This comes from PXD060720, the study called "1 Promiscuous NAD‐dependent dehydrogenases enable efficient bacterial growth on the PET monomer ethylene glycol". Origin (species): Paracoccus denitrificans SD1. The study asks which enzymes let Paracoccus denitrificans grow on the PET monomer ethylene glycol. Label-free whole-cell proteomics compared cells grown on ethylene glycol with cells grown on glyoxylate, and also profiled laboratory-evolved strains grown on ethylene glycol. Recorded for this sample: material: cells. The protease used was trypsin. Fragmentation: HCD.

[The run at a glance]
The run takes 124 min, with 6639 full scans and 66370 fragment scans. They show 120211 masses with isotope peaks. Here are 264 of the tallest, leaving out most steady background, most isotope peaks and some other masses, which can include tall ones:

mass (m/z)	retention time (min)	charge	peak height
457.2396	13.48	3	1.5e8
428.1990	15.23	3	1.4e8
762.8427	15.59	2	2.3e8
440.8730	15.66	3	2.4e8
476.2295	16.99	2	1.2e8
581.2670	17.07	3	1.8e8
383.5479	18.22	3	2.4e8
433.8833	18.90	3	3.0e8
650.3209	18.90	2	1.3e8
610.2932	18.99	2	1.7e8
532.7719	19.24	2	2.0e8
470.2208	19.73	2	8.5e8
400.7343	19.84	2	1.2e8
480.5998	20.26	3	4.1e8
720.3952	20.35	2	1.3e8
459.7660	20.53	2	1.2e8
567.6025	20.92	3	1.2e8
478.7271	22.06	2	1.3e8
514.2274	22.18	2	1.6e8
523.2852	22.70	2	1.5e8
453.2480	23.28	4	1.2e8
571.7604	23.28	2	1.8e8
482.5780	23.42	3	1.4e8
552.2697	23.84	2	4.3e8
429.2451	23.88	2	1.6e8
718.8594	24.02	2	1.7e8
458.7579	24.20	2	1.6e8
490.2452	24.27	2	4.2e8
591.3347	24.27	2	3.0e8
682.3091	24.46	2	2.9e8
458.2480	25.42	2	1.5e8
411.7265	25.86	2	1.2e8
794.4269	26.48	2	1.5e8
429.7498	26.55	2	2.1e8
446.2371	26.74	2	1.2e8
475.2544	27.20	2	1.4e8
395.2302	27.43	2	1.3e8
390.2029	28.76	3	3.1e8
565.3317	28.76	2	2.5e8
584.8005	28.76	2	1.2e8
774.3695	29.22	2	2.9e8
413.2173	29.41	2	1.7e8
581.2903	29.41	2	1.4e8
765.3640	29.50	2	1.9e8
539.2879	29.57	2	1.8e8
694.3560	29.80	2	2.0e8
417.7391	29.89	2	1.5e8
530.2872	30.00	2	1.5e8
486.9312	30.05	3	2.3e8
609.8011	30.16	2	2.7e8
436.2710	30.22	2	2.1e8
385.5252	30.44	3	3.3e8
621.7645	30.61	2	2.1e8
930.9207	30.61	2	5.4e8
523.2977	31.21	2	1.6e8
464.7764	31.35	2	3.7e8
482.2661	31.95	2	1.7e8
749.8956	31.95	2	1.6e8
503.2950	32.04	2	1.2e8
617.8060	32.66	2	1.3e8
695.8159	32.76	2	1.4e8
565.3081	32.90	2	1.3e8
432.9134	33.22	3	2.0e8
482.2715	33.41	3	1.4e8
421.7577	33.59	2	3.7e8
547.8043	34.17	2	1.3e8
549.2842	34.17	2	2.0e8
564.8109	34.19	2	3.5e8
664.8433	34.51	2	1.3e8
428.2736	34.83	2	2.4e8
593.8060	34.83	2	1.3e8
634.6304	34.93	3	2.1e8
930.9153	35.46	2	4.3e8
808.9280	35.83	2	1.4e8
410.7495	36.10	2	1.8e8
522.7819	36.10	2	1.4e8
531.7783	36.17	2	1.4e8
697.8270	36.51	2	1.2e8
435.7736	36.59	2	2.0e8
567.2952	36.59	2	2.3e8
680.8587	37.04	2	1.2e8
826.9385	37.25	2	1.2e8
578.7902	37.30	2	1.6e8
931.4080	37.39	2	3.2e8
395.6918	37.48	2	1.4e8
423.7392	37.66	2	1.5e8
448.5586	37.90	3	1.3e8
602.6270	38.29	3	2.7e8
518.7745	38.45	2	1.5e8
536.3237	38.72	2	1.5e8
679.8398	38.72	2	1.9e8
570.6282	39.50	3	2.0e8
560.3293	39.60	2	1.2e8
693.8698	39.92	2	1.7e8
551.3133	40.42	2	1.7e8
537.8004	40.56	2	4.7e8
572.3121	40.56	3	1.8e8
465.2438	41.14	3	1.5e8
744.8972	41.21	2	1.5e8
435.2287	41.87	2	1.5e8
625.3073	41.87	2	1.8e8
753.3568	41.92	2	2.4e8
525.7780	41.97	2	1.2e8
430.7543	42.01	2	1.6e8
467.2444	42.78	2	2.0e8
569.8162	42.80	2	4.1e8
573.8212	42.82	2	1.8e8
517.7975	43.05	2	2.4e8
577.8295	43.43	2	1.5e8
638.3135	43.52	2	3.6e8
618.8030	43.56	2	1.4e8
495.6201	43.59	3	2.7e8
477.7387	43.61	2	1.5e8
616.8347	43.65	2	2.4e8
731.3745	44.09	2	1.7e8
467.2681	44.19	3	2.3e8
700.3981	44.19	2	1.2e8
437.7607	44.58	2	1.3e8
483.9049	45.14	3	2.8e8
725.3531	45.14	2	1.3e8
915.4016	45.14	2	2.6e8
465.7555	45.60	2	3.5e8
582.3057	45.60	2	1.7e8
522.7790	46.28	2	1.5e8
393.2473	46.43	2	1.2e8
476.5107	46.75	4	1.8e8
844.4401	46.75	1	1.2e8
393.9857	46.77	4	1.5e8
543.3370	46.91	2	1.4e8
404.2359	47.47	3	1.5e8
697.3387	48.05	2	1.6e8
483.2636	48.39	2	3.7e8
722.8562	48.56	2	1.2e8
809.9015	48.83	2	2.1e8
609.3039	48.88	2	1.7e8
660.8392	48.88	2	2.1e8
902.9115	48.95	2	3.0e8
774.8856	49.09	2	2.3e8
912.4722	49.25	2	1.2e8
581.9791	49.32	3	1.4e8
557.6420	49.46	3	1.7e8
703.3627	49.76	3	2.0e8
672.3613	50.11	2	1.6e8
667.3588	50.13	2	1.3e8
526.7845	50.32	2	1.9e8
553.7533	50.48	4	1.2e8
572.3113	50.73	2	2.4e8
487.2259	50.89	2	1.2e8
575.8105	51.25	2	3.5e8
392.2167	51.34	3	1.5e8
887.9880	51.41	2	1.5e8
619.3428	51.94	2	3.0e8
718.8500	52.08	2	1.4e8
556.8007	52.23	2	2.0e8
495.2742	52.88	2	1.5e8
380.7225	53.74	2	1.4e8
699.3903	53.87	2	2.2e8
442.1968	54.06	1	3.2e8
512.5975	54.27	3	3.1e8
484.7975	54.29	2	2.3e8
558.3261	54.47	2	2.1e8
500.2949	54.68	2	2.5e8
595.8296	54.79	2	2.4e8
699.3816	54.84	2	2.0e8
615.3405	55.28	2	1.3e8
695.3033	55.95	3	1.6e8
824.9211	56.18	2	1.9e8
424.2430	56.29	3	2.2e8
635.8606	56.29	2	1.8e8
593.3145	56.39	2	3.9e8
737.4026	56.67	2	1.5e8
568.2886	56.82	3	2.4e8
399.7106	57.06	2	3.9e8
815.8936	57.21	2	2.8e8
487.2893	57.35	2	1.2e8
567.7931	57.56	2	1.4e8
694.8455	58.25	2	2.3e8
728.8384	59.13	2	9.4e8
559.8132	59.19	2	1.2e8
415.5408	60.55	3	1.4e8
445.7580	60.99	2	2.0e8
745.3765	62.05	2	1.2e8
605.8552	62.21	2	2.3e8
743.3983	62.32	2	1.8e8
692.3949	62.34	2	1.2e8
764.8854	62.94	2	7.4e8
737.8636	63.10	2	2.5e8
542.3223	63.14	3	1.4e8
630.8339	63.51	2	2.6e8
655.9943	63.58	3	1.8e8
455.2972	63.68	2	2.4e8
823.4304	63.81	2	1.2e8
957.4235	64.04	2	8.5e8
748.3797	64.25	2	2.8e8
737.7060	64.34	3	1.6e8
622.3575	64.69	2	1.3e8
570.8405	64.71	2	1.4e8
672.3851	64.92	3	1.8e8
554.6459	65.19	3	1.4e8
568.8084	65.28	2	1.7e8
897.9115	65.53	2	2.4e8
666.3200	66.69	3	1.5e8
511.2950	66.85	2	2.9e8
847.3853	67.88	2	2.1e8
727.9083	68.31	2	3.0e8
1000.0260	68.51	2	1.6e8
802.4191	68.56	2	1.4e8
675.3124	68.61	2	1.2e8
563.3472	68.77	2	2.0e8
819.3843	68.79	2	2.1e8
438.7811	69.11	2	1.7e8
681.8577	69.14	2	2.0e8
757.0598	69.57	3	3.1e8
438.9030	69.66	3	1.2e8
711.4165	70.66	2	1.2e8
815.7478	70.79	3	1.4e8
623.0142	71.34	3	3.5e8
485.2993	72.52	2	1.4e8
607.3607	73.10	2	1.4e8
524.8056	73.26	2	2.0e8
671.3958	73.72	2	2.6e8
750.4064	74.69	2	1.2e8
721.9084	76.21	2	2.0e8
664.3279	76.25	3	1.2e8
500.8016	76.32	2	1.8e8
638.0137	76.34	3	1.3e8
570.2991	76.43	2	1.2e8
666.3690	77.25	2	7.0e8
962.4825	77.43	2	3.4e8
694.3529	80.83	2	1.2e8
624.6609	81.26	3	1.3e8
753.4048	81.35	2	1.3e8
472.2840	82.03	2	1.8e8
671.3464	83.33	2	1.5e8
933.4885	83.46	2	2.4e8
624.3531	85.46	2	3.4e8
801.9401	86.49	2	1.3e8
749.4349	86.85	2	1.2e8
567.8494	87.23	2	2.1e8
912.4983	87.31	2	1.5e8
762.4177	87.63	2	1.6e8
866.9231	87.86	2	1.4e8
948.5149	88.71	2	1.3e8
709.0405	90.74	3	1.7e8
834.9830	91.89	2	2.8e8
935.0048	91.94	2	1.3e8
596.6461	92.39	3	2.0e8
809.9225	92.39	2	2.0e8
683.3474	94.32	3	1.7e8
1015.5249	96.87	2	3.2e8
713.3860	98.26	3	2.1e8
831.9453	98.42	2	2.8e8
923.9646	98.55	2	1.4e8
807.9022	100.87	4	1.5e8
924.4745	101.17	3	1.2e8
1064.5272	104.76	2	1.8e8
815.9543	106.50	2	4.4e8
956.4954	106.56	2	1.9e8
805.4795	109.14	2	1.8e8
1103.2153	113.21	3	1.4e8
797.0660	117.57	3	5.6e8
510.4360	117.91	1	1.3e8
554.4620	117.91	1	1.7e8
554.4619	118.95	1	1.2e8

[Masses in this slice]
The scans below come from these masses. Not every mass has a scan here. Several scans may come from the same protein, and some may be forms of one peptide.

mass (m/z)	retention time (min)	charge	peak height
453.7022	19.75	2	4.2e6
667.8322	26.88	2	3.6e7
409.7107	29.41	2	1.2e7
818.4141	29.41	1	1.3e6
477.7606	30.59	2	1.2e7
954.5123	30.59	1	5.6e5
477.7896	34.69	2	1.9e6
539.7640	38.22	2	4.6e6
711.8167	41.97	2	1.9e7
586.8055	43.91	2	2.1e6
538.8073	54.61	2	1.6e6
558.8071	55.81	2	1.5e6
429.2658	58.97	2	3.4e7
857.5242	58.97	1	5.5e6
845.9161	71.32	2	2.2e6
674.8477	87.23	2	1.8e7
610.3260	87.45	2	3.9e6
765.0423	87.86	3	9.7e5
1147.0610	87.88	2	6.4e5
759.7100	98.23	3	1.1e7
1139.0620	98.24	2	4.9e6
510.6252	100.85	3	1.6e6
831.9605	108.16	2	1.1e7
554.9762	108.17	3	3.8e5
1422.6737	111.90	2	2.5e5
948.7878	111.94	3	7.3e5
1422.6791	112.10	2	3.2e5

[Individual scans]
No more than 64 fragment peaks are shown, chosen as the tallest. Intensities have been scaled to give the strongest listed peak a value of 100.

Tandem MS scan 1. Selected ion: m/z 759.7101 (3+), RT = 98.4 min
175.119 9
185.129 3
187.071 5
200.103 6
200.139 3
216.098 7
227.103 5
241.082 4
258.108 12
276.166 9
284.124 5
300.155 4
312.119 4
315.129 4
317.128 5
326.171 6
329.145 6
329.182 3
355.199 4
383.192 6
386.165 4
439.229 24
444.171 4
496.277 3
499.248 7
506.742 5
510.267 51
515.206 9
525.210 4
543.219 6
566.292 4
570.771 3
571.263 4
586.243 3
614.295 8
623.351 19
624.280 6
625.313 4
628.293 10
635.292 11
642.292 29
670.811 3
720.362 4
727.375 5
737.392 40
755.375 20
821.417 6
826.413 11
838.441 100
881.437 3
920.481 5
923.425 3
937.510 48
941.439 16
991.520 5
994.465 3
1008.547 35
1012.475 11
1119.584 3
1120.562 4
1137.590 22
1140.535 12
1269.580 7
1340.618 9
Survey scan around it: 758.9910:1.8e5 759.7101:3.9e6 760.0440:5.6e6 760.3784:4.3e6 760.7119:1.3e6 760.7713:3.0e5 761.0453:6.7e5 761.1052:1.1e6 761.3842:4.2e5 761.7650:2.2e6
Explained peaks:
ion	m/z
y1	175.119
internal-LA	185.129
internal-AD	187.071
internal-AQ	200.103
internal-TN	216.098
internal-PE	227.103
internal-QE	258.108
y2	276.166
internal-GPE	284.124
internal-LAD	300.155
internal-DAQ	315.129
b4	317.128
internal-PEV	326.171
internal-AQE	329.145
internal-TNI	329.182
internal-GPEV	383.192
internal-ADAQ	386.165
y3	439.229
internal-DAQE	444.171
y4	510.267
b6-H2O	525.210
b6	543.219
a7	614.295
y5	623.351
b7-H2O	624.280
b7	642.292
y6-NH3	720.362
y6	737.392
b8	755.375
y7-NH3	821.417
b9	826.413
y7	838.441
y8-NH3	920.481
b10-H2O	923.425
y8	937.510
b10	941.439
y9-NH3	991.520
b11-H2O	994.465
y9	1008.547
b11	1012.475
y10-H2O	1119.584
y10-NH3	1120.562
y10	1137.590
b12	1140.535
b13	1269.580
b14	1340.618
Candidate sequences:
- AGMGPEVLADAQEAVTNIAYTR - confident
Source protein: Aminopyrimidine aminohydrolase (Pden_0035, A1AY08)

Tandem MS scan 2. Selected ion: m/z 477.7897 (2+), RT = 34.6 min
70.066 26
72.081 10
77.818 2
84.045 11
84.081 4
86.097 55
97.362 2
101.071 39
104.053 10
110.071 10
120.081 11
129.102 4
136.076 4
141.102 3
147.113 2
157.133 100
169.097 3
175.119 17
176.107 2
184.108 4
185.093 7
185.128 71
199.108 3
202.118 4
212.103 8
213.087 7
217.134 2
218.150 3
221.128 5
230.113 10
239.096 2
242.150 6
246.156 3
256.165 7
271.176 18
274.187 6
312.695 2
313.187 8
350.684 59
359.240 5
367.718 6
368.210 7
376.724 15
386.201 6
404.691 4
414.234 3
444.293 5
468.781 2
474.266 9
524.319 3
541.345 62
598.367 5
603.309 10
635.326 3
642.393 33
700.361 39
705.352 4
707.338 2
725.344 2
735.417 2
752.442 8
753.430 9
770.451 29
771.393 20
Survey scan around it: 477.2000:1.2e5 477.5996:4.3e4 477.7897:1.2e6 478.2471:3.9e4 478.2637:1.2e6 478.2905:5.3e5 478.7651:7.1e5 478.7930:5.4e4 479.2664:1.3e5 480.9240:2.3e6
Explained peaks:
ion	m/z
imm P	70.066
imm V	72.081
imm Q-NH3	84.045
imm L/I	86.097
imm Q	101.071
a2	157.133
y1	175.119
b2	185.128
internal-TP	199.108
internal-QT-CO	202.118
internal-QT-H2O	212.103
internal-QT	230.113
internal-LQ	242.150
y5++	271.176
y2	274.187
y6-H2O++	312.695
b3	313.187
y7-H2O++	376.724
b4	414.234
y4	444.293
prec-H2O++	468.781
y5-NH3	524.319
y5	541.345
y6	642.393
y7-H2O	752.442
y7-NH3	753.430
y7	770.451
Candidate sequences:
- ALQTPGIVR - confident
Source protein: DNA-3-methyladenine glycosylase I (Pden_2024, A1B3M2)
Likely co-fragmented peptide: ALAPEDLAR, 2+, precursor 478.26. Ions: y2 246.156, b3 256.165, y3 359.240, y4 474.266, y5 603.309, y6 700.361

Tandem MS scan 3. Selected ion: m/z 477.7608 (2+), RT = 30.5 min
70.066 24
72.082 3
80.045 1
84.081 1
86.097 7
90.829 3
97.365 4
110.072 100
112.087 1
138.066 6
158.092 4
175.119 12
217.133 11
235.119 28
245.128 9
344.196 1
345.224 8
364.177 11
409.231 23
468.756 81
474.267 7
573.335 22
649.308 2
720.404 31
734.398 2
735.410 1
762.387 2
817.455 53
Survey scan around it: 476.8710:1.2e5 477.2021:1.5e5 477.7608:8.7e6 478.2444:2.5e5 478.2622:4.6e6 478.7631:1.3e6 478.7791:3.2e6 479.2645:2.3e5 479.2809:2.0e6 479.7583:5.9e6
Explained peaks:
ion	m/z
imm P	70.066
imm V	72.082
imm L/I	86.097
imm H	110.072
imm R-NH3	112.087
y1-NH3	158.092
y1	175.119
internal-PF-CO	217.133
b2	235.119
internal-PF	245.128
internal-PFV	344.196
y3	345.224
b3-H2O	364.177
y7++	409.231
prec-H2O++	468.756
y4	474.267
y5	573.335
b6-H2O	649.308
y6	720.404
b7-H2O	762.387
y7	817.455
Candidate sequences:
- HPFVEGLR - confident
Source protein: Aminopyrimidine aminohydrolase (Pden_0035, A1AY08)

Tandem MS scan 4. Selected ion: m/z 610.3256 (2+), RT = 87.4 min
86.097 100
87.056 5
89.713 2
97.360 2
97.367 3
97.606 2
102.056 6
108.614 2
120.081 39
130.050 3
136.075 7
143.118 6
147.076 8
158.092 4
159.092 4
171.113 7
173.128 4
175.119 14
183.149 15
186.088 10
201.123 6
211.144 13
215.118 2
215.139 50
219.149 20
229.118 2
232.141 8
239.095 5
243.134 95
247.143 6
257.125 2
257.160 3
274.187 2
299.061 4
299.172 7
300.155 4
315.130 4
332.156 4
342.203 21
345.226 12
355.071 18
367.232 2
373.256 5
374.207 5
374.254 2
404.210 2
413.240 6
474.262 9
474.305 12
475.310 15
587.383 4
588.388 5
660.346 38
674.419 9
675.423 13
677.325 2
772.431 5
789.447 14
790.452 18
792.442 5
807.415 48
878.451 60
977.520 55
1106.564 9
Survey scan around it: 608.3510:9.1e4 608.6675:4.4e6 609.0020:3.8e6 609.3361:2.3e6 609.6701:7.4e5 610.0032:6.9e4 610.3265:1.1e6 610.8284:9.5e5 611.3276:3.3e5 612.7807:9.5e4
Explained peaks:
ion	m/z
imm L/I	86.097
imm E	102.056
imm F	120.081
internal-VA-CO	143.118
y1-NH3	158.092
imm W	159.092
internal-VA	171.113
y1	175.119
internal-EV-CO	201.123
a2	215.139
internal-EV	229.118
y2	232.141
b2	243.134
internal-EVA	300.155
b3	342.203
y3	345.226
y6++	404.210
b4	413.240
y4	474.262
y5	660.346
y6	807.415
y7	878.451
y8	977.520
y9	1106.564
Candidate sequences:
- LEVAFWELGR - confident
Source protein: Aminopyrimidine aminohydrolase (Pden_0035, A1AY08)

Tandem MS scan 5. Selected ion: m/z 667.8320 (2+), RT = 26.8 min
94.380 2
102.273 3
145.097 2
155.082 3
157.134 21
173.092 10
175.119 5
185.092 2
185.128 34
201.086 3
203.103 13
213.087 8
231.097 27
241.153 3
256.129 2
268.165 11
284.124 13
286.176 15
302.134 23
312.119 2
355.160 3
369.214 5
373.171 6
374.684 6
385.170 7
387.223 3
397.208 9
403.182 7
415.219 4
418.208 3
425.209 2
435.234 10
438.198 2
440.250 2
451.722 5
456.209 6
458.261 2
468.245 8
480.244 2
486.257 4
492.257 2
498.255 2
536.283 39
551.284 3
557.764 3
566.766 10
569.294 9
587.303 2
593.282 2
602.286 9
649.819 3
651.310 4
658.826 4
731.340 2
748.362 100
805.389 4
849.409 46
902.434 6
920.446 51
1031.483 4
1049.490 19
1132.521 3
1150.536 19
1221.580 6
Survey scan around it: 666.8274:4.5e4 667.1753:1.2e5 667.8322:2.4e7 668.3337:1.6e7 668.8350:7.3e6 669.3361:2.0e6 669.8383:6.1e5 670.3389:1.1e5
Explained peaks:
ion	m/z
internal-AT-CO	145.097
internal-AT-H2O	155.082
a2	157.134
internal-AT	173.092
y1	175.119
internal-PD-CO	185.092
b2	185.128
internal-EA	201.086
internal-TE-CO	203.103
internal-PD	213.087
internal-TE	231.097
b3-H2O	268.165
internal-ATE-H2O	284.124
b3	286.176
internal-ATE	302.134
internal-ATEA	373.171
y6++	374.684
internal-ATPD	385.170
a4	387.223
b4-H2O	397.208
internal-TEAT	403.182
b4	415.219
y3-NH3	418.208
y7++	425.209
y3	435.234
y8-H2O++	451.722
a5	458.261
b5-H2O	468.245
b5	486.257
y4	536.283
y10-H2O++	566.766
b6-H2O	569.294
b6	587.303
y11-H2O++	602.286
y5	651.310
prec-H2O++	658.826
y6-NH3	731.340
y6	748.362
y7	849.409
y8-H2O	902.434
y8	920.446
y9-H2O	1031.483
y9	1049.490
y10-H2O	1132.521
y10	1150.536
y11	1221.580
Candidate sequences:
- LATEATPDTPYR - confident
Source protein: Aminopyrimidine aminohydrolase (Pden_0035, A1AY08)

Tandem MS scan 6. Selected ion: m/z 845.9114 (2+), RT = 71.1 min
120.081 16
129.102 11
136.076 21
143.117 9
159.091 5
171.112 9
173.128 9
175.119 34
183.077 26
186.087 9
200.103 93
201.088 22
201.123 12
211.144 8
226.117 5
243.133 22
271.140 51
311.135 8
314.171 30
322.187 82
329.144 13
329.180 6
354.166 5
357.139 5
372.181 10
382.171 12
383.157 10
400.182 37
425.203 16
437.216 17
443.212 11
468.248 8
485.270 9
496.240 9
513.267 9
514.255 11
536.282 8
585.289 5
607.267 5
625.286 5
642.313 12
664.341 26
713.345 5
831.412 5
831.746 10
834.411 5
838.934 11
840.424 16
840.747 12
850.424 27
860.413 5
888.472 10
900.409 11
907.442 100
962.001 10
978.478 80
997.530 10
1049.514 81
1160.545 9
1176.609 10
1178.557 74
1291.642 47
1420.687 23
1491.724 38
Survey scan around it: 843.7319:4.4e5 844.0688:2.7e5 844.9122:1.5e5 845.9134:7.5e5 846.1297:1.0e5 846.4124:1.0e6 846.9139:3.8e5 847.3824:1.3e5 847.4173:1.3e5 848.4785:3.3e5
Explained peaks:
ion	m/z
imm F	120.081
imm W	159.091
y1	175.119
b2-NH3	183.077
b2	200.103
internal-AE	201.088
internal-EL	243.133
b3	271.140
internal-QAE-H2O	311.135
internal-AEL	314.171
y2	322.187
internal-QAE	329.144
b4-H2O	382.171
b4-NH3	383.157
b4	400.182
y3	437.216
internal-AELE	443.212
a5	485.270
b5-NH3	496.240
b5	513.267
y4	536.282
b6-NH3	625.286
b6	642.313
y5	664.341
b7	713.345
y6	850.424
y7	907.442
y8	978.478
y9	1049.514
y10-H2O	1160.545
y10	1178.557
y11	1291.642
y12	1420.687
y13	1491.724
Candidate sequences:
- AQAELEAAGWQVDFR - confident
Source protein: Arsenate reductase related protein (Pden_4041, A1B9B3)

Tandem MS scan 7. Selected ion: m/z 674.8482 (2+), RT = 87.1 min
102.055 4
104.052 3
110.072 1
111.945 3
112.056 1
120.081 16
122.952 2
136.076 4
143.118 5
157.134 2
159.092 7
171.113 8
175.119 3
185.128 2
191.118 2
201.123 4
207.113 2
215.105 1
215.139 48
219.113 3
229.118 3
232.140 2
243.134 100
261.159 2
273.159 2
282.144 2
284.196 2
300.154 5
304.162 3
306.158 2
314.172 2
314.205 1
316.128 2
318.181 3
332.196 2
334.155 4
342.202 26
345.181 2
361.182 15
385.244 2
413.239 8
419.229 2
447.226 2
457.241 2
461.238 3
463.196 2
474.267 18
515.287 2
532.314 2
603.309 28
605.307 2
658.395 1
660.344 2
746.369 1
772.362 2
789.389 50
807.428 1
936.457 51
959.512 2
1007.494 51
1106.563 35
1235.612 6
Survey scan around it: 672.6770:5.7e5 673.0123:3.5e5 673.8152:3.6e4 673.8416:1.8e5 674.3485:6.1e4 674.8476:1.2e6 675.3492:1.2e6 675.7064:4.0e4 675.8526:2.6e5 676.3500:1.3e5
Against scan 4, the neutral mass is about 129.05 Da heavier. Recurring here: that scan's b2, b3 and b4. Moved by the same mass: that scan's y1 to 304.162 (y2 here), y2 to 361.182 (y3 here), y3 to 474.267 (y4 here), y4 to 603.309 (y5 here), y5 to 789.389 (y6 here).
Explained peaks:
ion	m/z
imm E	102.055
imm F	120.081
internal-VA-CO	143.118
imm W	159.092
internal-VA	171.113
internal-AF-CO	191.118
internal-EV-CO	201.123
a2	215.139
internal-AF	219.113
internal-EV	229.118
b2	243.134
internal-EVA-H2O	282.144
internal-EVA	300.154
y2	304.162
internal-FW-CO	306.158
a3	314.205
internal-WE	316.128
internal-VAF	318.181
internal-FW	334.155
b3	342.202
y3	361.182
a4	385.244
b4	413.239
internal-EVAF	447.226
y4-NH3	457.241
internal-FWE	463.196
y4	474.267
y5	603.309
y6-NH3	772.362
y6	789.389
y7	936.457
y8	1007.494
y9	1106.563
y10	1235.612
Candidate sequences:
- LEVAFWELGRE - confident
Source protein: Aminopyrimidine aminohydrolase (Pden_0035, A1AY08)

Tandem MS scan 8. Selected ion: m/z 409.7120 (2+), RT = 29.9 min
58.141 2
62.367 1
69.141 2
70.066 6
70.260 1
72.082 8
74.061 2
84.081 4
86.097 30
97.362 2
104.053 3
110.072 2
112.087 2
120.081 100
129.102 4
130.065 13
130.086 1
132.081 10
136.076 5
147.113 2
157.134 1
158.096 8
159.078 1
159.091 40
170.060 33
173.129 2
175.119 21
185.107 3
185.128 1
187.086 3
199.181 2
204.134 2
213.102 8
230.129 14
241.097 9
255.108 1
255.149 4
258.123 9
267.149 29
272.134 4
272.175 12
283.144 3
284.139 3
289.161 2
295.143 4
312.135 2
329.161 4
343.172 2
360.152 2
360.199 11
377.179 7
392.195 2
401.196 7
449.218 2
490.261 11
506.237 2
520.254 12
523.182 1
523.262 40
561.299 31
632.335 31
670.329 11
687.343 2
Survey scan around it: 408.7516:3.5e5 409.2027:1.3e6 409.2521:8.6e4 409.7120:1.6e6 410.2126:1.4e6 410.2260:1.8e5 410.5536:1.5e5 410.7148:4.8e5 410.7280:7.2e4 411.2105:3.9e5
Explained peaks:
ion	m/z
imm L/I	86.097
imm R-NH3	112.087
imm W	159.091
y1	175.119
a2	230.129
b2	258.123
y2-H2O	272.134
b3	329.161
y3-NH3	360.152
y3	377.179
prec-NH3++	401.196
y4	490.261
y5	561.299
y6	632.335
Candidate sequences:
- WAALSDR - confident
Source protein: Aminopyrimidine aminohydrolase (Pden_0035, A1AY08)

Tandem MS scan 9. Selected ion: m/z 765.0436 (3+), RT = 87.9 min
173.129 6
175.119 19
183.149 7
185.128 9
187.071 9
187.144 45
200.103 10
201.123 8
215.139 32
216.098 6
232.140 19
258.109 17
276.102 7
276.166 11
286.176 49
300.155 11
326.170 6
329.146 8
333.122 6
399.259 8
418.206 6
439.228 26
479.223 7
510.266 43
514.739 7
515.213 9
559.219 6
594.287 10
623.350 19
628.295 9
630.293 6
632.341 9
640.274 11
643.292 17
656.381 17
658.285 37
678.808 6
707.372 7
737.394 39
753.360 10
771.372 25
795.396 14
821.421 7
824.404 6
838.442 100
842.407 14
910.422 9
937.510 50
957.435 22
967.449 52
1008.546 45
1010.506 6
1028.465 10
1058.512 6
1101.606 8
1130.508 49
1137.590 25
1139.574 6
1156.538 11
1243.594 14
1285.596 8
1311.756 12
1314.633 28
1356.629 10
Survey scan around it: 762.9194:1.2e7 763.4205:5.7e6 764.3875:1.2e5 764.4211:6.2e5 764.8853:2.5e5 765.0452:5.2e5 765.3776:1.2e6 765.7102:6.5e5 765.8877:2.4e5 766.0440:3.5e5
Compared with scan 1, this peptide measures about 16.00 Da heavier. The peaks in common include that scan's y3, y4, y5, y6, y7, y8, y9 and y10. Moved by the same mass: scan 1's b4 to 333.122, b6 to 559.219, b7 to 658.285, b8 to 771.372, b9 to 842.407.
Explained peaks:
ion	m/z
internal-VT-CO	173.129
y1	175.119
internal-LA	185.128
internal-AD	187.071
internal-AQ	200.103
internal-VT	201.123
internal-TN	216.098
internal-QE	258.109
b3	276.102
y2	276.166
internal-LAD	300.155
internal-PEV	326.170
internal-AQE	329.146
b4	333.122
y3	439.228
y4	510.266
b6	559.219
b7-CH4SO	594.287
y5	623.350
a7	630.293
b7-H2O	640.274
b7	658.285
b8-CH4SO	707.372
y6	737.394
b8-H2O	753.360
b8	771.372
y7-NH3	821.421
b9-H2O	824.404
y7	838.442
b9	842.407
y8	937.510
b10	957.435
y9	1008.546
b11	1028.465
y10	1137.590
b12	1156.538
Candidate sequences:
- AGM[Oxidation]GPEVLADAQEAVTNIAYTR - confident
Source protein: Aminopyrimidine aminohydrolase (Pden_0035, A1AY08)

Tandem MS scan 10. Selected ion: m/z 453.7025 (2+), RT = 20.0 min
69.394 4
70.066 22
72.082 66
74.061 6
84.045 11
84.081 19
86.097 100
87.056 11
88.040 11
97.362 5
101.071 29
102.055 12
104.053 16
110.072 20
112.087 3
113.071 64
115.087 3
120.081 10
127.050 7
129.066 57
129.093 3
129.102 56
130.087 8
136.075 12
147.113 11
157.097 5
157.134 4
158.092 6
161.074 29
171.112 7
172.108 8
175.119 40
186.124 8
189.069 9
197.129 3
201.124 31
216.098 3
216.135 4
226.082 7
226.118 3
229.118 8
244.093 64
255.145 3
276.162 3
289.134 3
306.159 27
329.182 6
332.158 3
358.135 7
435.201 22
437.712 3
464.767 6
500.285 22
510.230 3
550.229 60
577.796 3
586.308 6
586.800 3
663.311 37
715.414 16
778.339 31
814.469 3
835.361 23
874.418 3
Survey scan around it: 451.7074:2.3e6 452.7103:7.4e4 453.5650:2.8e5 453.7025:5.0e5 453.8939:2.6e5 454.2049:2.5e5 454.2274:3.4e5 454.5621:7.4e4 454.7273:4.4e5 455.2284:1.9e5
Explained peaks:
ion	m/z
imm E-H2O	84.045
imm L/I	86.097
imm D	88.040
a2	101.071
imm E	102.055
imm M	104.053
imm R-NH3	112.087
b2	129.066
y1-NH3	158.092
y1	175.119
internal-DL-CO	201.124
a3	216.098
b3-H2O	226.082
internal-DL	229.118
b3	244.093
y2-NH3	289.134
y2	306.159
y5++	332.158
y3	435.201
y4	550.229
y5	663.311
y6	778.339
y7	835.361
Candidate sequences:
- AGDLDEMR - confident
Source protein: Aminopyrimidine aminohydrolase (Pden_0035, A1AY08)

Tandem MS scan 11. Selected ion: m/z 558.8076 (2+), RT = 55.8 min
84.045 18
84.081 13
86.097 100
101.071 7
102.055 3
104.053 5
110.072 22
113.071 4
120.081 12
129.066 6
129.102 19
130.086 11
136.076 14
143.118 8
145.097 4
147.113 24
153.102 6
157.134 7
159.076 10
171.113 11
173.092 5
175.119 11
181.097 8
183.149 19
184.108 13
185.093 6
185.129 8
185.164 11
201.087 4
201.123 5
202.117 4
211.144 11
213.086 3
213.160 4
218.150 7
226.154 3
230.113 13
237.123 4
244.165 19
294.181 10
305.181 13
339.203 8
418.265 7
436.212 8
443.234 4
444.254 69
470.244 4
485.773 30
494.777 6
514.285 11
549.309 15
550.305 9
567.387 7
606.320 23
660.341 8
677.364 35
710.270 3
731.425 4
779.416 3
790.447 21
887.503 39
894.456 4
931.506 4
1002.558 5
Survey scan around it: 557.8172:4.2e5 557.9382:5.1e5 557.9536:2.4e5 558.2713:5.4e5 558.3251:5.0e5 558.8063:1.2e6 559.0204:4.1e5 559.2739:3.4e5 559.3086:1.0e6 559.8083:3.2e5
Explained peaks:
ion	m/z
imm Q-NH3	84.045
imm K-NH3	84.081
imm L/I	86.097
a2	101.071
imm M	104.053
b2	129.066
y1-H2O	129.102
y1-NH3	130.086
y1	147.113
internal-GT	159.076
internal-PL-CO	183.149
y2-NH3	201.123
a3	202.117
internal-PL	211.144
y2	218.150
b3	230.113
y3	305.181
internal-PLQ	339.203
y4	418.265
y8++	444.254
internal-PLQM	470.244
y9-H2O++	485.773
y9++	494.777
y10-H2O++	514.285
y5	549.309
y6-NH3	660.341
y6	677.364
y7	790.447
y8	887.503
Candidate sequences:
- AGTPLQMLSAK - confident
Source protein: Arsenate reductase related protein (Pden_4041, A1B9B3)

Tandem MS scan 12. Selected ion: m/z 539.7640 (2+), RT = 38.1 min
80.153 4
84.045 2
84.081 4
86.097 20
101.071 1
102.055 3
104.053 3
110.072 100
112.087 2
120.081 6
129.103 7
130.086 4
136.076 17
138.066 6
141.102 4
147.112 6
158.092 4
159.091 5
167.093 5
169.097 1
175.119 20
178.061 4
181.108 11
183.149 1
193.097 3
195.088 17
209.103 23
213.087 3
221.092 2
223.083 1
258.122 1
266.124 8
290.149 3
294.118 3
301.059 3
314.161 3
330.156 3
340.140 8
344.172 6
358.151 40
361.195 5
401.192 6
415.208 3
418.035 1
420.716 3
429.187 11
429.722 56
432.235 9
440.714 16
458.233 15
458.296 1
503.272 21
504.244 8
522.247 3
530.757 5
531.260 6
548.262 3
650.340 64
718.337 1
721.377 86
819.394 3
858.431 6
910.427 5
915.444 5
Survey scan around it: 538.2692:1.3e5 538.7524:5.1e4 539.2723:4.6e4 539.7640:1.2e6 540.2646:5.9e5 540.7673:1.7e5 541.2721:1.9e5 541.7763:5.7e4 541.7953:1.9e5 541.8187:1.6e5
Explained peaks:
ion	m/z
imm H	110.072
imm R-NH3	112.087
imm F	120.081
imm Y	136.076
y1-NH3	158.092
imm W	159.091
internal-GH-CO	167.093
y1	175.119
internal-HA-CO	181.108
a2	193.097
internal-GH	195.088
internal-HA	209.103
b2	221.092
internal-AW	258.122
internal-GHA	266.124
internal-AFA	290.149
a3	330.156
b3-H2O	340.140
y2-NH3	344.172
b3	358.151
y2	361.195
a4	401.192
y3-NH3	415.208
b4	429.187
y7++	429.722
y3	432.235
y8++	458.233
y4	503.272
prec-H2O++	530.757
prec-H2O++ 13C	531.260
y5	650.340
b7	718.337
y6	721.377
y7	858.431
Candidate sequences:
- YGHAFAAWR - confident
Source protein: Aminopyrimidine aminohydrolase (Pden_0035, A1AY08)

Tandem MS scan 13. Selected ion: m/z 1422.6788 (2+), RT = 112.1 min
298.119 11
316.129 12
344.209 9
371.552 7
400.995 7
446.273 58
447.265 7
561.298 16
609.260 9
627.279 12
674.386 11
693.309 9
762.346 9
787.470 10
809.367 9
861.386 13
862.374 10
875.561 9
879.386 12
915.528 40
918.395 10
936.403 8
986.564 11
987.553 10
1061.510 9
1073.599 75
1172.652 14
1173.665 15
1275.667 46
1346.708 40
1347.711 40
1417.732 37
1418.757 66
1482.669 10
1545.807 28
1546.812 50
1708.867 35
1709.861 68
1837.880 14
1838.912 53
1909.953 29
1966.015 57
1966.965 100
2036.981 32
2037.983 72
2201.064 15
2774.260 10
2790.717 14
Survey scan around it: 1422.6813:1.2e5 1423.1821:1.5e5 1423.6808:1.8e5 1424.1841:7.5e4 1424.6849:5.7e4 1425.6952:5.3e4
Explained peaks:
ion	m/z
b2-H2O	298.119
b2	316.129
y4	446.273
y5	561.298
b5-H2O	627.279
y6	674.386
y7	787.470
b7-H2O	861.386
b7	879.386
y9	915.528
b8-H2O	918.395
b8	936.403
y10	986.564
y11	1073.599
y12	1172.652
y12 13C	1173.665
y13	1275.667
y14	1346.708
y14 13C	1347.711
y15	1417.732
y16	1545.807
y16 13C	1546.812
y17	1708.867
y17 13C	1709.861
y18	1837.880
y21	2036.981
y21 13C	2037.983
Candidate sequences:
- EWIDTYAGAEYQAACVSAGALLDSAIR - fairly confident
Source protein: Aminopyrimidine aminohydrolase (Pden_0035, A1AY08)

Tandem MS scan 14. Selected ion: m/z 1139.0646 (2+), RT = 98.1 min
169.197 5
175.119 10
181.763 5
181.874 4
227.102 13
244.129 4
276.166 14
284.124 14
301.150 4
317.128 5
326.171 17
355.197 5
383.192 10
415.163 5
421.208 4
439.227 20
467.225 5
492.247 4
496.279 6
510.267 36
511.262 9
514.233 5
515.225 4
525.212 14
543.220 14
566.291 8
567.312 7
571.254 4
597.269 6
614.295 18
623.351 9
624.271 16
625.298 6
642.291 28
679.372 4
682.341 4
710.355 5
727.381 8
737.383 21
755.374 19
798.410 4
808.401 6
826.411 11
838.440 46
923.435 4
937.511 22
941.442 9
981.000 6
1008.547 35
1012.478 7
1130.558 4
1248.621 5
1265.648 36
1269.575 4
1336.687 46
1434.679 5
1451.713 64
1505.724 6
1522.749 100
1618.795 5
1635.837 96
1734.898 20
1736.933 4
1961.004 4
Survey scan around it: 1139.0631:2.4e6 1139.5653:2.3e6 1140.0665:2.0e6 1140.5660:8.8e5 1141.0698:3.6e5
Same neutral mass as scan 1, in a different charge state and at about the same time. Recurring here: scan 1's y1, y2, y3, y4, y5, y7, y8 and y9.
Explained peaks:
ion	m/z
y1	175.119
internal-PE	227.102
y2	276.166
internal-GPE	284.124
b4	317.128
internal-PEV	326.171
internal-GPEV	383.192
internal-MGPE	415.163
y3	439.227
y4	510.267
a6	515.225
b6-H2O	525.212
b6	543.220
a7	614.295
y5	623.351
b7	642.291
a8	727.381
b8	755.374
b9-H2O	808.401
b9	826.411
y7	838.440
b10-H2O	923.435
y8	937.511
b10	941.442
y18++	981.000
y9	1008.547
b11	1012.478
prec-NH3++	1130.558
y11-NH3	1248.621
y11	1265.648
b13	1269.575
y12	1336.687
y13-NH3	1434.679
y13	1451.713
y14-NH3	1505.724
y14	1522.749
y15-NH3	1618.795
y15	1635.837
y16	1734.898
y18	1961.004
Candidate sequences:
- AGMGPEVLADAQEAVTNIAYTR - confident
Source protein: Aminopyrimidine aminohydrolase (Pden_0035, A1AY08)

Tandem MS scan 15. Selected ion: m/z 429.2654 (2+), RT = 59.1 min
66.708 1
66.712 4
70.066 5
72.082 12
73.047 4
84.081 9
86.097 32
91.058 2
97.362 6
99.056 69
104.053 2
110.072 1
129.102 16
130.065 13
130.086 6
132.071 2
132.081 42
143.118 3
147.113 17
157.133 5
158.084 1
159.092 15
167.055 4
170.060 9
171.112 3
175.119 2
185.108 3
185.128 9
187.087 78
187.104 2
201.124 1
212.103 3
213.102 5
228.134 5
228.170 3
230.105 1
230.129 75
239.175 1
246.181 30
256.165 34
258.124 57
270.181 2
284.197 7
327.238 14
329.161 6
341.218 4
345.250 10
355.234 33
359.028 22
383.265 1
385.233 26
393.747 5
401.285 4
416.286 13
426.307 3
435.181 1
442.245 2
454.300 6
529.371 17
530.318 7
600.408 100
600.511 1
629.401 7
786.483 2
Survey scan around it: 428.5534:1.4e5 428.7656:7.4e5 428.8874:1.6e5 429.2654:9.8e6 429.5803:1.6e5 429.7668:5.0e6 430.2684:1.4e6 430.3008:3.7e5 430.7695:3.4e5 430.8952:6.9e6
Explained peaks:
ion	m/z
imm V	72.082
imm K-NH3	84.081
imm L/I	86.097
y1-H2O	129.102
y1-NH3	130.086
internal-AV-CO	143.118
y1	147.113
internal-AL-CO	157.133
imm W	159.092
internal-AV	171.112
internal-AL	185.128
y2-H2O	228.170
a2	230.129
y2	246.181
internal-ALA	256.165
b2	258.124
internal-AVV	270.181
internal-LAV	284.197
y3-H2O	327.238
b3	329.161
y3	345.250
internal-ALAV	355.234
internal-LAVV	383.265
y7-NH3++	385.233
y7++	393.747
y4	416.286
b4	442.245
y5	529.371
y6	600.408
y7	786.483
Candidate sequences:
- AWALAVVK - confident
Source protein: Aminopyrimidine aminohydrolase (Pden_0035, A1AY08)

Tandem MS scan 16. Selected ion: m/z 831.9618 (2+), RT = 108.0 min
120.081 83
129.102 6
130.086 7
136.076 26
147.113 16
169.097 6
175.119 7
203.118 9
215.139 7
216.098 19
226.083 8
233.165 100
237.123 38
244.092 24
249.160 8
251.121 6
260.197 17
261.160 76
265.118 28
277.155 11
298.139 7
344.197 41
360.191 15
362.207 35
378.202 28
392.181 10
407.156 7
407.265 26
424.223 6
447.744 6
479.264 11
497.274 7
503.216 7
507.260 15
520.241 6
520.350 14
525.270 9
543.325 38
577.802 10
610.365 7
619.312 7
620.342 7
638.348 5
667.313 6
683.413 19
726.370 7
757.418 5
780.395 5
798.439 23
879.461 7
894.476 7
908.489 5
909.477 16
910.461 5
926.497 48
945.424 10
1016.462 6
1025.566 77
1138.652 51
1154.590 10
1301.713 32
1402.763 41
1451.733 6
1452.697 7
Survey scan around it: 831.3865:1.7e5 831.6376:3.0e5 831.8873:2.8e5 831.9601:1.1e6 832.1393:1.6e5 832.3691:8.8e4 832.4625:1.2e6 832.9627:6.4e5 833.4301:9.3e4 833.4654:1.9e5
Explained peaks:
ion	m/z
imm F	120.081
y1-H2O	129.102
y1-NH3	130.086
imm Y	136.076
y1	147.113
internal-LT	215.139
internal-QD-CO	216.098
a2	233.165
internal-TY-CO	237.123
internal-QD	244.092
internal-YL-CO	249.160
y2	260.197
b2	261.160
internal-TY	265.118
internal-YL	277.155
b3-H2O	344.197
internal-LTY-H2O	360.191
b3	362.207
internal-LTY	378.202
internal-DYL	392.181
internal-QDY	407.156
y3	407.265
internal-YLF	424.223
a4	497.274
b4-H2O	507.260
internal-QDYL	520.241
y4	520.350
b4	525.270
b5-H2O	620.342
b5	638.348
y5	683.413
y6	798.439
y7-H2O	908.489
y7-NH3	909.477
y7	926.497
y8	1025.566
y9	1138.652
y10	1301.713
y11	1402.763
Candidate sequences:
- FLTYLVQDYLFLK - confident
Source protein: Aminopyrimidine aminohydrolase (Pden_0035, A1AY08)

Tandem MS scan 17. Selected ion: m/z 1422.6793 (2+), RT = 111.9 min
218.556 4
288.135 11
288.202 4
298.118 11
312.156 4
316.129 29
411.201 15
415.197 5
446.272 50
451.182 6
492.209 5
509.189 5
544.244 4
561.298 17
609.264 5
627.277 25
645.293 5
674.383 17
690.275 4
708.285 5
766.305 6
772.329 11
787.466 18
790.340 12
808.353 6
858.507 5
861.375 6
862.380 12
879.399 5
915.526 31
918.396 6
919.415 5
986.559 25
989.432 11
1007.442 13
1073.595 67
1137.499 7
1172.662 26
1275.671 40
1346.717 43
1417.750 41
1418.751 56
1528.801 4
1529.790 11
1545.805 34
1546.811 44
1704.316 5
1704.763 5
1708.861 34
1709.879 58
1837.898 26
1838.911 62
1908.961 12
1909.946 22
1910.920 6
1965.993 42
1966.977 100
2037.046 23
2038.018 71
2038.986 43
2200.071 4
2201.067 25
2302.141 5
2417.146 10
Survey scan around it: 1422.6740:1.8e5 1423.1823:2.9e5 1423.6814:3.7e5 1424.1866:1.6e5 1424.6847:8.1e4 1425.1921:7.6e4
Same precursor as scan 13 and at about the same time. Recurring here: scan 13's y11, y12, y13, y14, y15, y16, y17 and y18.
Explained peaks:
ion	m/z
a2	288.135
y2	288.202
b2-H2O	298.118
b2	316.129
b3-H2O	411.201
internal-WID	415.197
y4	446.272
internal-DTYA	451.182
internal-AEYQ	492.209
b4	544.244
y5	561.298
b5-H2O	627.277
b5	645.293
y6	674.383
y7	787.466
b6-H2O	790.340
b6	808.353
y8	858.507
b7-H2O	861.375
b7	879.399
y9	915.526
b8-H2O	918.396
y10	986.559
b9-H2O	989.432
b9	1007.442
y11	1073.595
y12	1172.662
y13	1275.671
y14	1346.717
y15	1417.750
y15 13C	1418.751
y16-NH3	1528.801
y16	1545.805
y16 13C	1546.811
y17	1708.861
y18	1837.898
y19	1908.961
y20	1965.993
y22	2200.071
Candidate sequences:
- EWIDTYAGAEYQAACVSAGALLDSAIR - fairly confident
Source protein: Aminopyrimidine aminohydrolase (Pden_0035, A1AY08)

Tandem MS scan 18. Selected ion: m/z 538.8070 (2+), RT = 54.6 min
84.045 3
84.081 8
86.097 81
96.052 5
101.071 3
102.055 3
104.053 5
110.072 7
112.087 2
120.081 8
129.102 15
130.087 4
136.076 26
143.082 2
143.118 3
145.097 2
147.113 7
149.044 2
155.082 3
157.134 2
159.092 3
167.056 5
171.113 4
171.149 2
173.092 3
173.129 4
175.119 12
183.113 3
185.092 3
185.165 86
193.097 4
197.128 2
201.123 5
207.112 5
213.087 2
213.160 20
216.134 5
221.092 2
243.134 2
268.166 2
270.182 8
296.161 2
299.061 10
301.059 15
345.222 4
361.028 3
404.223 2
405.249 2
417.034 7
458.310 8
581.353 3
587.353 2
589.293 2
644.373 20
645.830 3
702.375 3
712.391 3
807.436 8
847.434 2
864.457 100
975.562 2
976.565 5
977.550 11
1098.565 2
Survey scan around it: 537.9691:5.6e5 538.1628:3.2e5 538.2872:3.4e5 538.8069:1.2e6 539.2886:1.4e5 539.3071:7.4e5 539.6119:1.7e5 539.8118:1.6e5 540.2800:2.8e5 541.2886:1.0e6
Explained peaks:
ion	m/z
imm E-H2O	84.045
imm L/I	86.097
imm E	102.055
imm R-NH3	112.087
imm Y	136.076
internal-IG-CO	143.118
internal-IG	171.113
y1	175.119
a2	185.165
internal-GY-CO	193.097
b2	213.160
internal-GY	221.092
internal-EI	243.134
b3	270.182
y3	345.222
y7++	404.223
y4	458.310
y5	587.353
y6	644.373
y7	807.436
y8-NH3	847.434
y8	864.457
y9	977.550
Candidate sequences:
- VIGYGEIGLR - confident
Source protein: Aminopyrimidine aminohydrolase (Pden_0035, A1AY08)

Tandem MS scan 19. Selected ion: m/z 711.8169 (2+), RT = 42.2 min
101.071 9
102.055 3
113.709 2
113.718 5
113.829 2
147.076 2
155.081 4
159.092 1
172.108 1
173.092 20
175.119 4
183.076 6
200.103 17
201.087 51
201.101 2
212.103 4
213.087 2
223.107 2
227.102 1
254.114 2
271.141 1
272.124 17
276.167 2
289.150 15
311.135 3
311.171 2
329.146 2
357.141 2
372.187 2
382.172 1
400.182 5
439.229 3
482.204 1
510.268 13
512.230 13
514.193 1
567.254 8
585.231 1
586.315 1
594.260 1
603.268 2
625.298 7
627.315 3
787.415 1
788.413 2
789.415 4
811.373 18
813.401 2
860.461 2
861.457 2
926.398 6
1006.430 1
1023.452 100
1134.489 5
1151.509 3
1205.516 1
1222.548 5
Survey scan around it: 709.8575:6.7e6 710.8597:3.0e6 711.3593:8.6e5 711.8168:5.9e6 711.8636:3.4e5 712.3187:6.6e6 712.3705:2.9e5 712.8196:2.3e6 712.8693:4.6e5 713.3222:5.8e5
Explained peaks:
ion	m/z
imm Q	101.071
imm E	102.055
imm W	159.092
internal-AQ-CO	172.108
a2	173.092
y1	175.119
b2-H2O	183.076
internal-AQ	200.103
b2	201.087
internal-PD	213.087
b3-H2O	254.114
b3	272.124
y2	276.167
internal-EAQ-H2O	311.135
internal-EAQ	329.146
a4	372.187
b4-H2O	382.172
b4	400.182
y3	439.229
y4	510.268
y8++	512.230
internal-PDWD	514.193
y9-H2O++	567.254
internal-PDWDA	585.231
y10-NH3++	603.268
y5	625.298
y6	811.373
y7	926.398
y8-NH3	1006.430
y8	1023.452
y9-NH3	1134.489
y9	1151.509
y10-NH3	1205.516
y10	1222.548
Candidate sequences:
- AEAQPDWDAYTR - confident
Source protein: Aminopyrimidine aminohydrolase (Pden_0035, A1AY08)

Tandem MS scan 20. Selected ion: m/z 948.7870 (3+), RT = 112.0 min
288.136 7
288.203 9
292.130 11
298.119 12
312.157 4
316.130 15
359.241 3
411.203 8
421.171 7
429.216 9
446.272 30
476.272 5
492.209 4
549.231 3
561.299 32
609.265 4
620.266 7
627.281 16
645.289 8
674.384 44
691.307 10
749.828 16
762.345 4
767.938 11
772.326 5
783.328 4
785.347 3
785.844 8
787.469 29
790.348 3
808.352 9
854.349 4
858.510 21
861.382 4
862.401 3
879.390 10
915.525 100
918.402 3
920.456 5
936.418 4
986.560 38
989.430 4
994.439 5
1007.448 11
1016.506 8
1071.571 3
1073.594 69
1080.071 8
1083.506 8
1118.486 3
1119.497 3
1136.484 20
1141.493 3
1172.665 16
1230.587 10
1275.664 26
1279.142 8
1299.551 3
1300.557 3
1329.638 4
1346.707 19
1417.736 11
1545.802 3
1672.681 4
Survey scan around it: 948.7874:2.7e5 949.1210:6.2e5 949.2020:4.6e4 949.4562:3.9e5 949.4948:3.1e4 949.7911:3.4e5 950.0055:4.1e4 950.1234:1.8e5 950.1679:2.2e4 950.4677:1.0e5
Same neutral mass as scan 13, in a different charge state and at about the same time. The peaks in common include scan 13's y9, y10, y11, y12, y13, y14, y15 and y16.
Explained peaks:
ion	m/z
a2	288.136
y2	288.203
internal-YQ	292.130
b2-H2O	298.119
b2	316.130
y3	359.241
b3-H2O	411.203
internal-EYQ	421.171
b3	429.216
y4	446.272
internal-AEYQ	492.209
y5	561.299
b5-H2O	627.281
b5	645.289
y6	674.384
y7	787.469
b6-H2O	790.348
b6	808.352
y8	858.510
b7-H2O	861.382
b7	879.390
y9	915.525
b8-H2O	918.402
b8	936.418
y10	986.560
b9-H2O	989.430
b9	1007.448
y11	1073.594
b10-H2O	1118.486
b10-H2O 13C	1119.497
b10	1136.484
y12	1172.665
y13	1275.664
b11	1299.551
b11 13C	1300.557
y14	1346.707
y15	1417.736
y16	1545.802
b15	1672.681
Candidate sequences:
- EWIDTYAGAEYQAACVSAGALLDSAIR - fairly confident
Source protein: Aminopyrimidine aminohydrolase (Pden_0035, A1AY08)

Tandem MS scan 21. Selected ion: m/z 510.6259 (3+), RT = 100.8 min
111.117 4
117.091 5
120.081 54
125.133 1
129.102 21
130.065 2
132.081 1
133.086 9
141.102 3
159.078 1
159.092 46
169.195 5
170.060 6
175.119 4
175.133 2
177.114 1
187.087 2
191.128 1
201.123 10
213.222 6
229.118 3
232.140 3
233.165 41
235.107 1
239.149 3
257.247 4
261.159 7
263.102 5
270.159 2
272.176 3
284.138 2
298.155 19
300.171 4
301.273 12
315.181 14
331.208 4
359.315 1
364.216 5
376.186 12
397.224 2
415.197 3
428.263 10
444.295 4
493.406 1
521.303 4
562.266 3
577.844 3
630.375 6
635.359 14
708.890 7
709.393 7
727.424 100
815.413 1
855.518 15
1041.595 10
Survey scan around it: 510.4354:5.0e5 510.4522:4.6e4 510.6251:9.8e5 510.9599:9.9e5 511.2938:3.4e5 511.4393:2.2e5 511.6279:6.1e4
Explained peaks:
ion	m/z
imm F	120.081
imm W	159.092
y1	175.119
internal-DI-CO	201.123
internal-DI	229.118
y2	232.140
a2	233.165
internal-FD-CO	235.107
b2	261.159
internal-FD	263.102
internal-IW-CO	272.176
internal-PW	284.138
internal-IW	300.171
internal-WK	315.181
y3	331.208
y6++	364.216
b3	376.186
internal-PWL	397.224
internal-DIW	415.197
y7++	428.263
y4	444.295
y8++	521.303
internal-FDIW	562.266
y9++	577.844
y5	630.375
y10++	635.359
y11++	708.890
y11++ 13C	709.393
y6	727.424
y7	855.518
y8	1041.595
Candidate sequences:
- LFDIWKPWLVGR - confident
Source protein: Phosphatidylglycerophosphatase A (Pden_3666, A1B889)

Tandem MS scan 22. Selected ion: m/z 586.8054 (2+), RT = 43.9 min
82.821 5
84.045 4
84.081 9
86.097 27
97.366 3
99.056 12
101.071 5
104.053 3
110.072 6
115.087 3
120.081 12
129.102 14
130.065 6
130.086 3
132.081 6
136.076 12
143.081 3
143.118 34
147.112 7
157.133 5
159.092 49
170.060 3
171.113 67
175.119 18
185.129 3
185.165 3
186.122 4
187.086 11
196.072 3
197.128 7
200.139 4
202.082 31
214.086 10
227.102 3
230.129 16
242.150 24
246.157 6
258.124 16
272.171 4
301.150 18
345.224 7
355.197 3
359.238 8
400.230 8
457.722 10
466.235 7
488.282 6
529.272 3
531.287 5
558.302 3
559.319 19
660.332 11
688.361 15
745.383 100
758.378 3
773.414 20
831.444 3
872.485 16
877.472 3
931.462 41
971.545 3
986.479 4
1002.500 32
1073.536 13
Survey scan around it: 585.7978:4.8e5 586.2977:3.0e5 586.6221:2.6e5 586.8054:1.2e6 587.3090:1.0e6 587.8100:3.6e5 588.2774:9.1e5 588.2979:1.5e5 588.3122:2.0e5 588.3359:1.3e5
Explained peaks:
ion	m/z
imm E-H2O	84.045
imm L/I	86.097
internal-AA-CO	115.087
internal-AA	143.081
a2	143.118
internal-IA-CO	157.133
imm W	159.092
b2	171.113
y1	175.119
internal-IA	185.129
internal-AW-CO	230.129
b3	242.150
y2	246.157
internal-AW	258.124
y3	359.238
y8-NH3++	457.722
y8++	466.235
y4	488.282
y5	559.319
y6	688.361
y7	745.383
y8	931.462
y9	1002.500
y10	1073.536
Candidate sequences:
- VAAWGEAEIAR - confident
Source protein: DNA-3-methyladenine glycosylase I (Pden_2024, A1B3M2)
Likely co-fragmented peptide: SNVVIEADLGR, 2+, precursor 586.82. Ions: b2 202.082, b3 301.150, y3 345.224, y5 531.287, y6 660.332, y7 773.414, y8 872.485, y9 971.545

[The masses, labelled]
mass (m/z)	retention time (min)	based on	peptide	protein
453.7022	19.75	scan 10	AGDLDEMR	Aminopyrimidine aminohydrolase (A1AY08)
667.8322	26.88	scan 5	LATEATPDTPYR	Aminopyrimidine aminohydrolase (A1AY08)
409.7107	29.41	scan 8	WAALSDR	Aminopyrimidine aminohydrolase (A1AY08)
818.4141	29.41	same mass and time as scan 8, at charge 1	WAALSDR	Aminopyrimidine aminohydrolase (A1AY08)
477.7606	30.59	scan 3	HPFVEGLR	Aminopyrimidine aminohydrolase (A1AY08)
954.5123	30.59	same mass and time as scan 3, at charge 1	HPFVEGLR	Aminopyrimidine aminohydrolase (A1AY08)
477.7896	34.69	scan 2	ALQTPGIVR	DNA-3-methyladenine glycosylase I (A1B3M2)
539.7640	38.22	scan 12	YGHAFAAWR	Aminopyrimidine aminohydrolase (A1AY08)
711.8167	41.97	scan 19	AEAQPDWDAYTR	Aminopyrimidine aminohydrolase (A1AY08)
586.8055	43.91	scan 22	VAAWGEAEIAR	DNA-3-methyladenine glycosylase I (A1B3M2)
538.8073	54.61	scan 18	VIGYGEIGLR	Aminopyrimidine aminohydrolase (A1AY08)
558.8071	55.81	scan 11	AGTPLQMLSAK	Arsenate reductase related protein (A1B9B3)
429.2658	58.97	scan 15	AWALAVVK	Aminopyrimidine aminohydrolase (A1AY08)
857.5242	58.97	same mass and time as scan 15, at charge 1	AWALAVVK	Aminopyrimidine aminohydrolase (A1AY08)
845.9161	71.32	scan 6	AQAELEAAGWQVDFR	Arsenate reductase related protein (A1B9B3)
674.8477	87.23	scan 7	LEVAFWELGRE	Aminopyrimidine aminohydrolase (A1AY08)
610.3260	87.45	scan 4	LEVAFWELGR	Aminopyrimidine aminohydrolase (A1AY08)
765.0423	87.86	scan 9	AGM[Oxidation]GPEVLADAQEAVTNIAYTR	Aminopyrimidine aminohydrolase (A1AY08)
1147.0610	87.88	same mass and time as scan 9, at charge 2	AGM[Oxidation]GPEVLADAQEAVTNIAYTR	Aminopyrimidine aminohydrolase (A1AY08)
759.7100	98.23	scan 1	AGMGPEVLADAQEAVTNIAYTR	Aminopyrimidine aminohydrolase (A1AY08)
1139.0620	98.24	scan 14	AGMGPEVLADAQEAVTNIAYTR	Aminopyrimidine aminohydrolase (A1AY08)
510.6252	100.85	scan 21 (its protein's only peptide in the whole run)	LFDIWKPWLVGR	Phosphatidylglycerophosphatase A (A1B889) (rests on one peptide)
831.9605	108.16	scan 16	FLTYLVQDYLFLK	Aminopyrimidine aminohydrolase (A1AY08)
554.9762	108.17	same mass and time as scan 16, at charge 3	FLTYLVQDYLFLK	Aminopyrimidine aminohydrolase (A1AY08)
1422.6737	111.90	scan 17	EWIDTYAGAEYQAACVSAGALLDSAIR	Aminopyrimidine aminohydrolase (A1AY08)
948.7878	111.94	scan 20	EWIDTYAGAEYQAACVSAGALLDSAIR	Aminopyrimidine aminohydrolase (A1AY08)
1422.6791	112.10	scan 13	EWIDTYAGAEYQAACVSAGALLDSAIR	Aminopyrimidine aminohydrolase (A1AY08)

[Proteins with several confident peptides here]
- Scans 1, 3, 4, 5, 7, 8, 9, 10, 12, 13, 14, 15, 16, 17, 18, 19 and 20: 13 peptides of Aminopyrimidine aminohydrolase (Pden_0035, A1AY08). These scans cover residues 4-32, 41-53, 58-73, 97-118, 140-188, 201-207 and 214-224 of its 224 residues.
- Scans 2 and 22: 2 peptides of DNA-3-methyladenine glycosylase I (Pden_2024, A1B3M2). These scans cover residues 72-91 of its 194 residues.
- Scans 6 and 11: 2 peptides of Arsenate reductase related protein (Pden_4041, A1B9B3). These scans cover residues 13-27 and 67-77 of its 108 residues.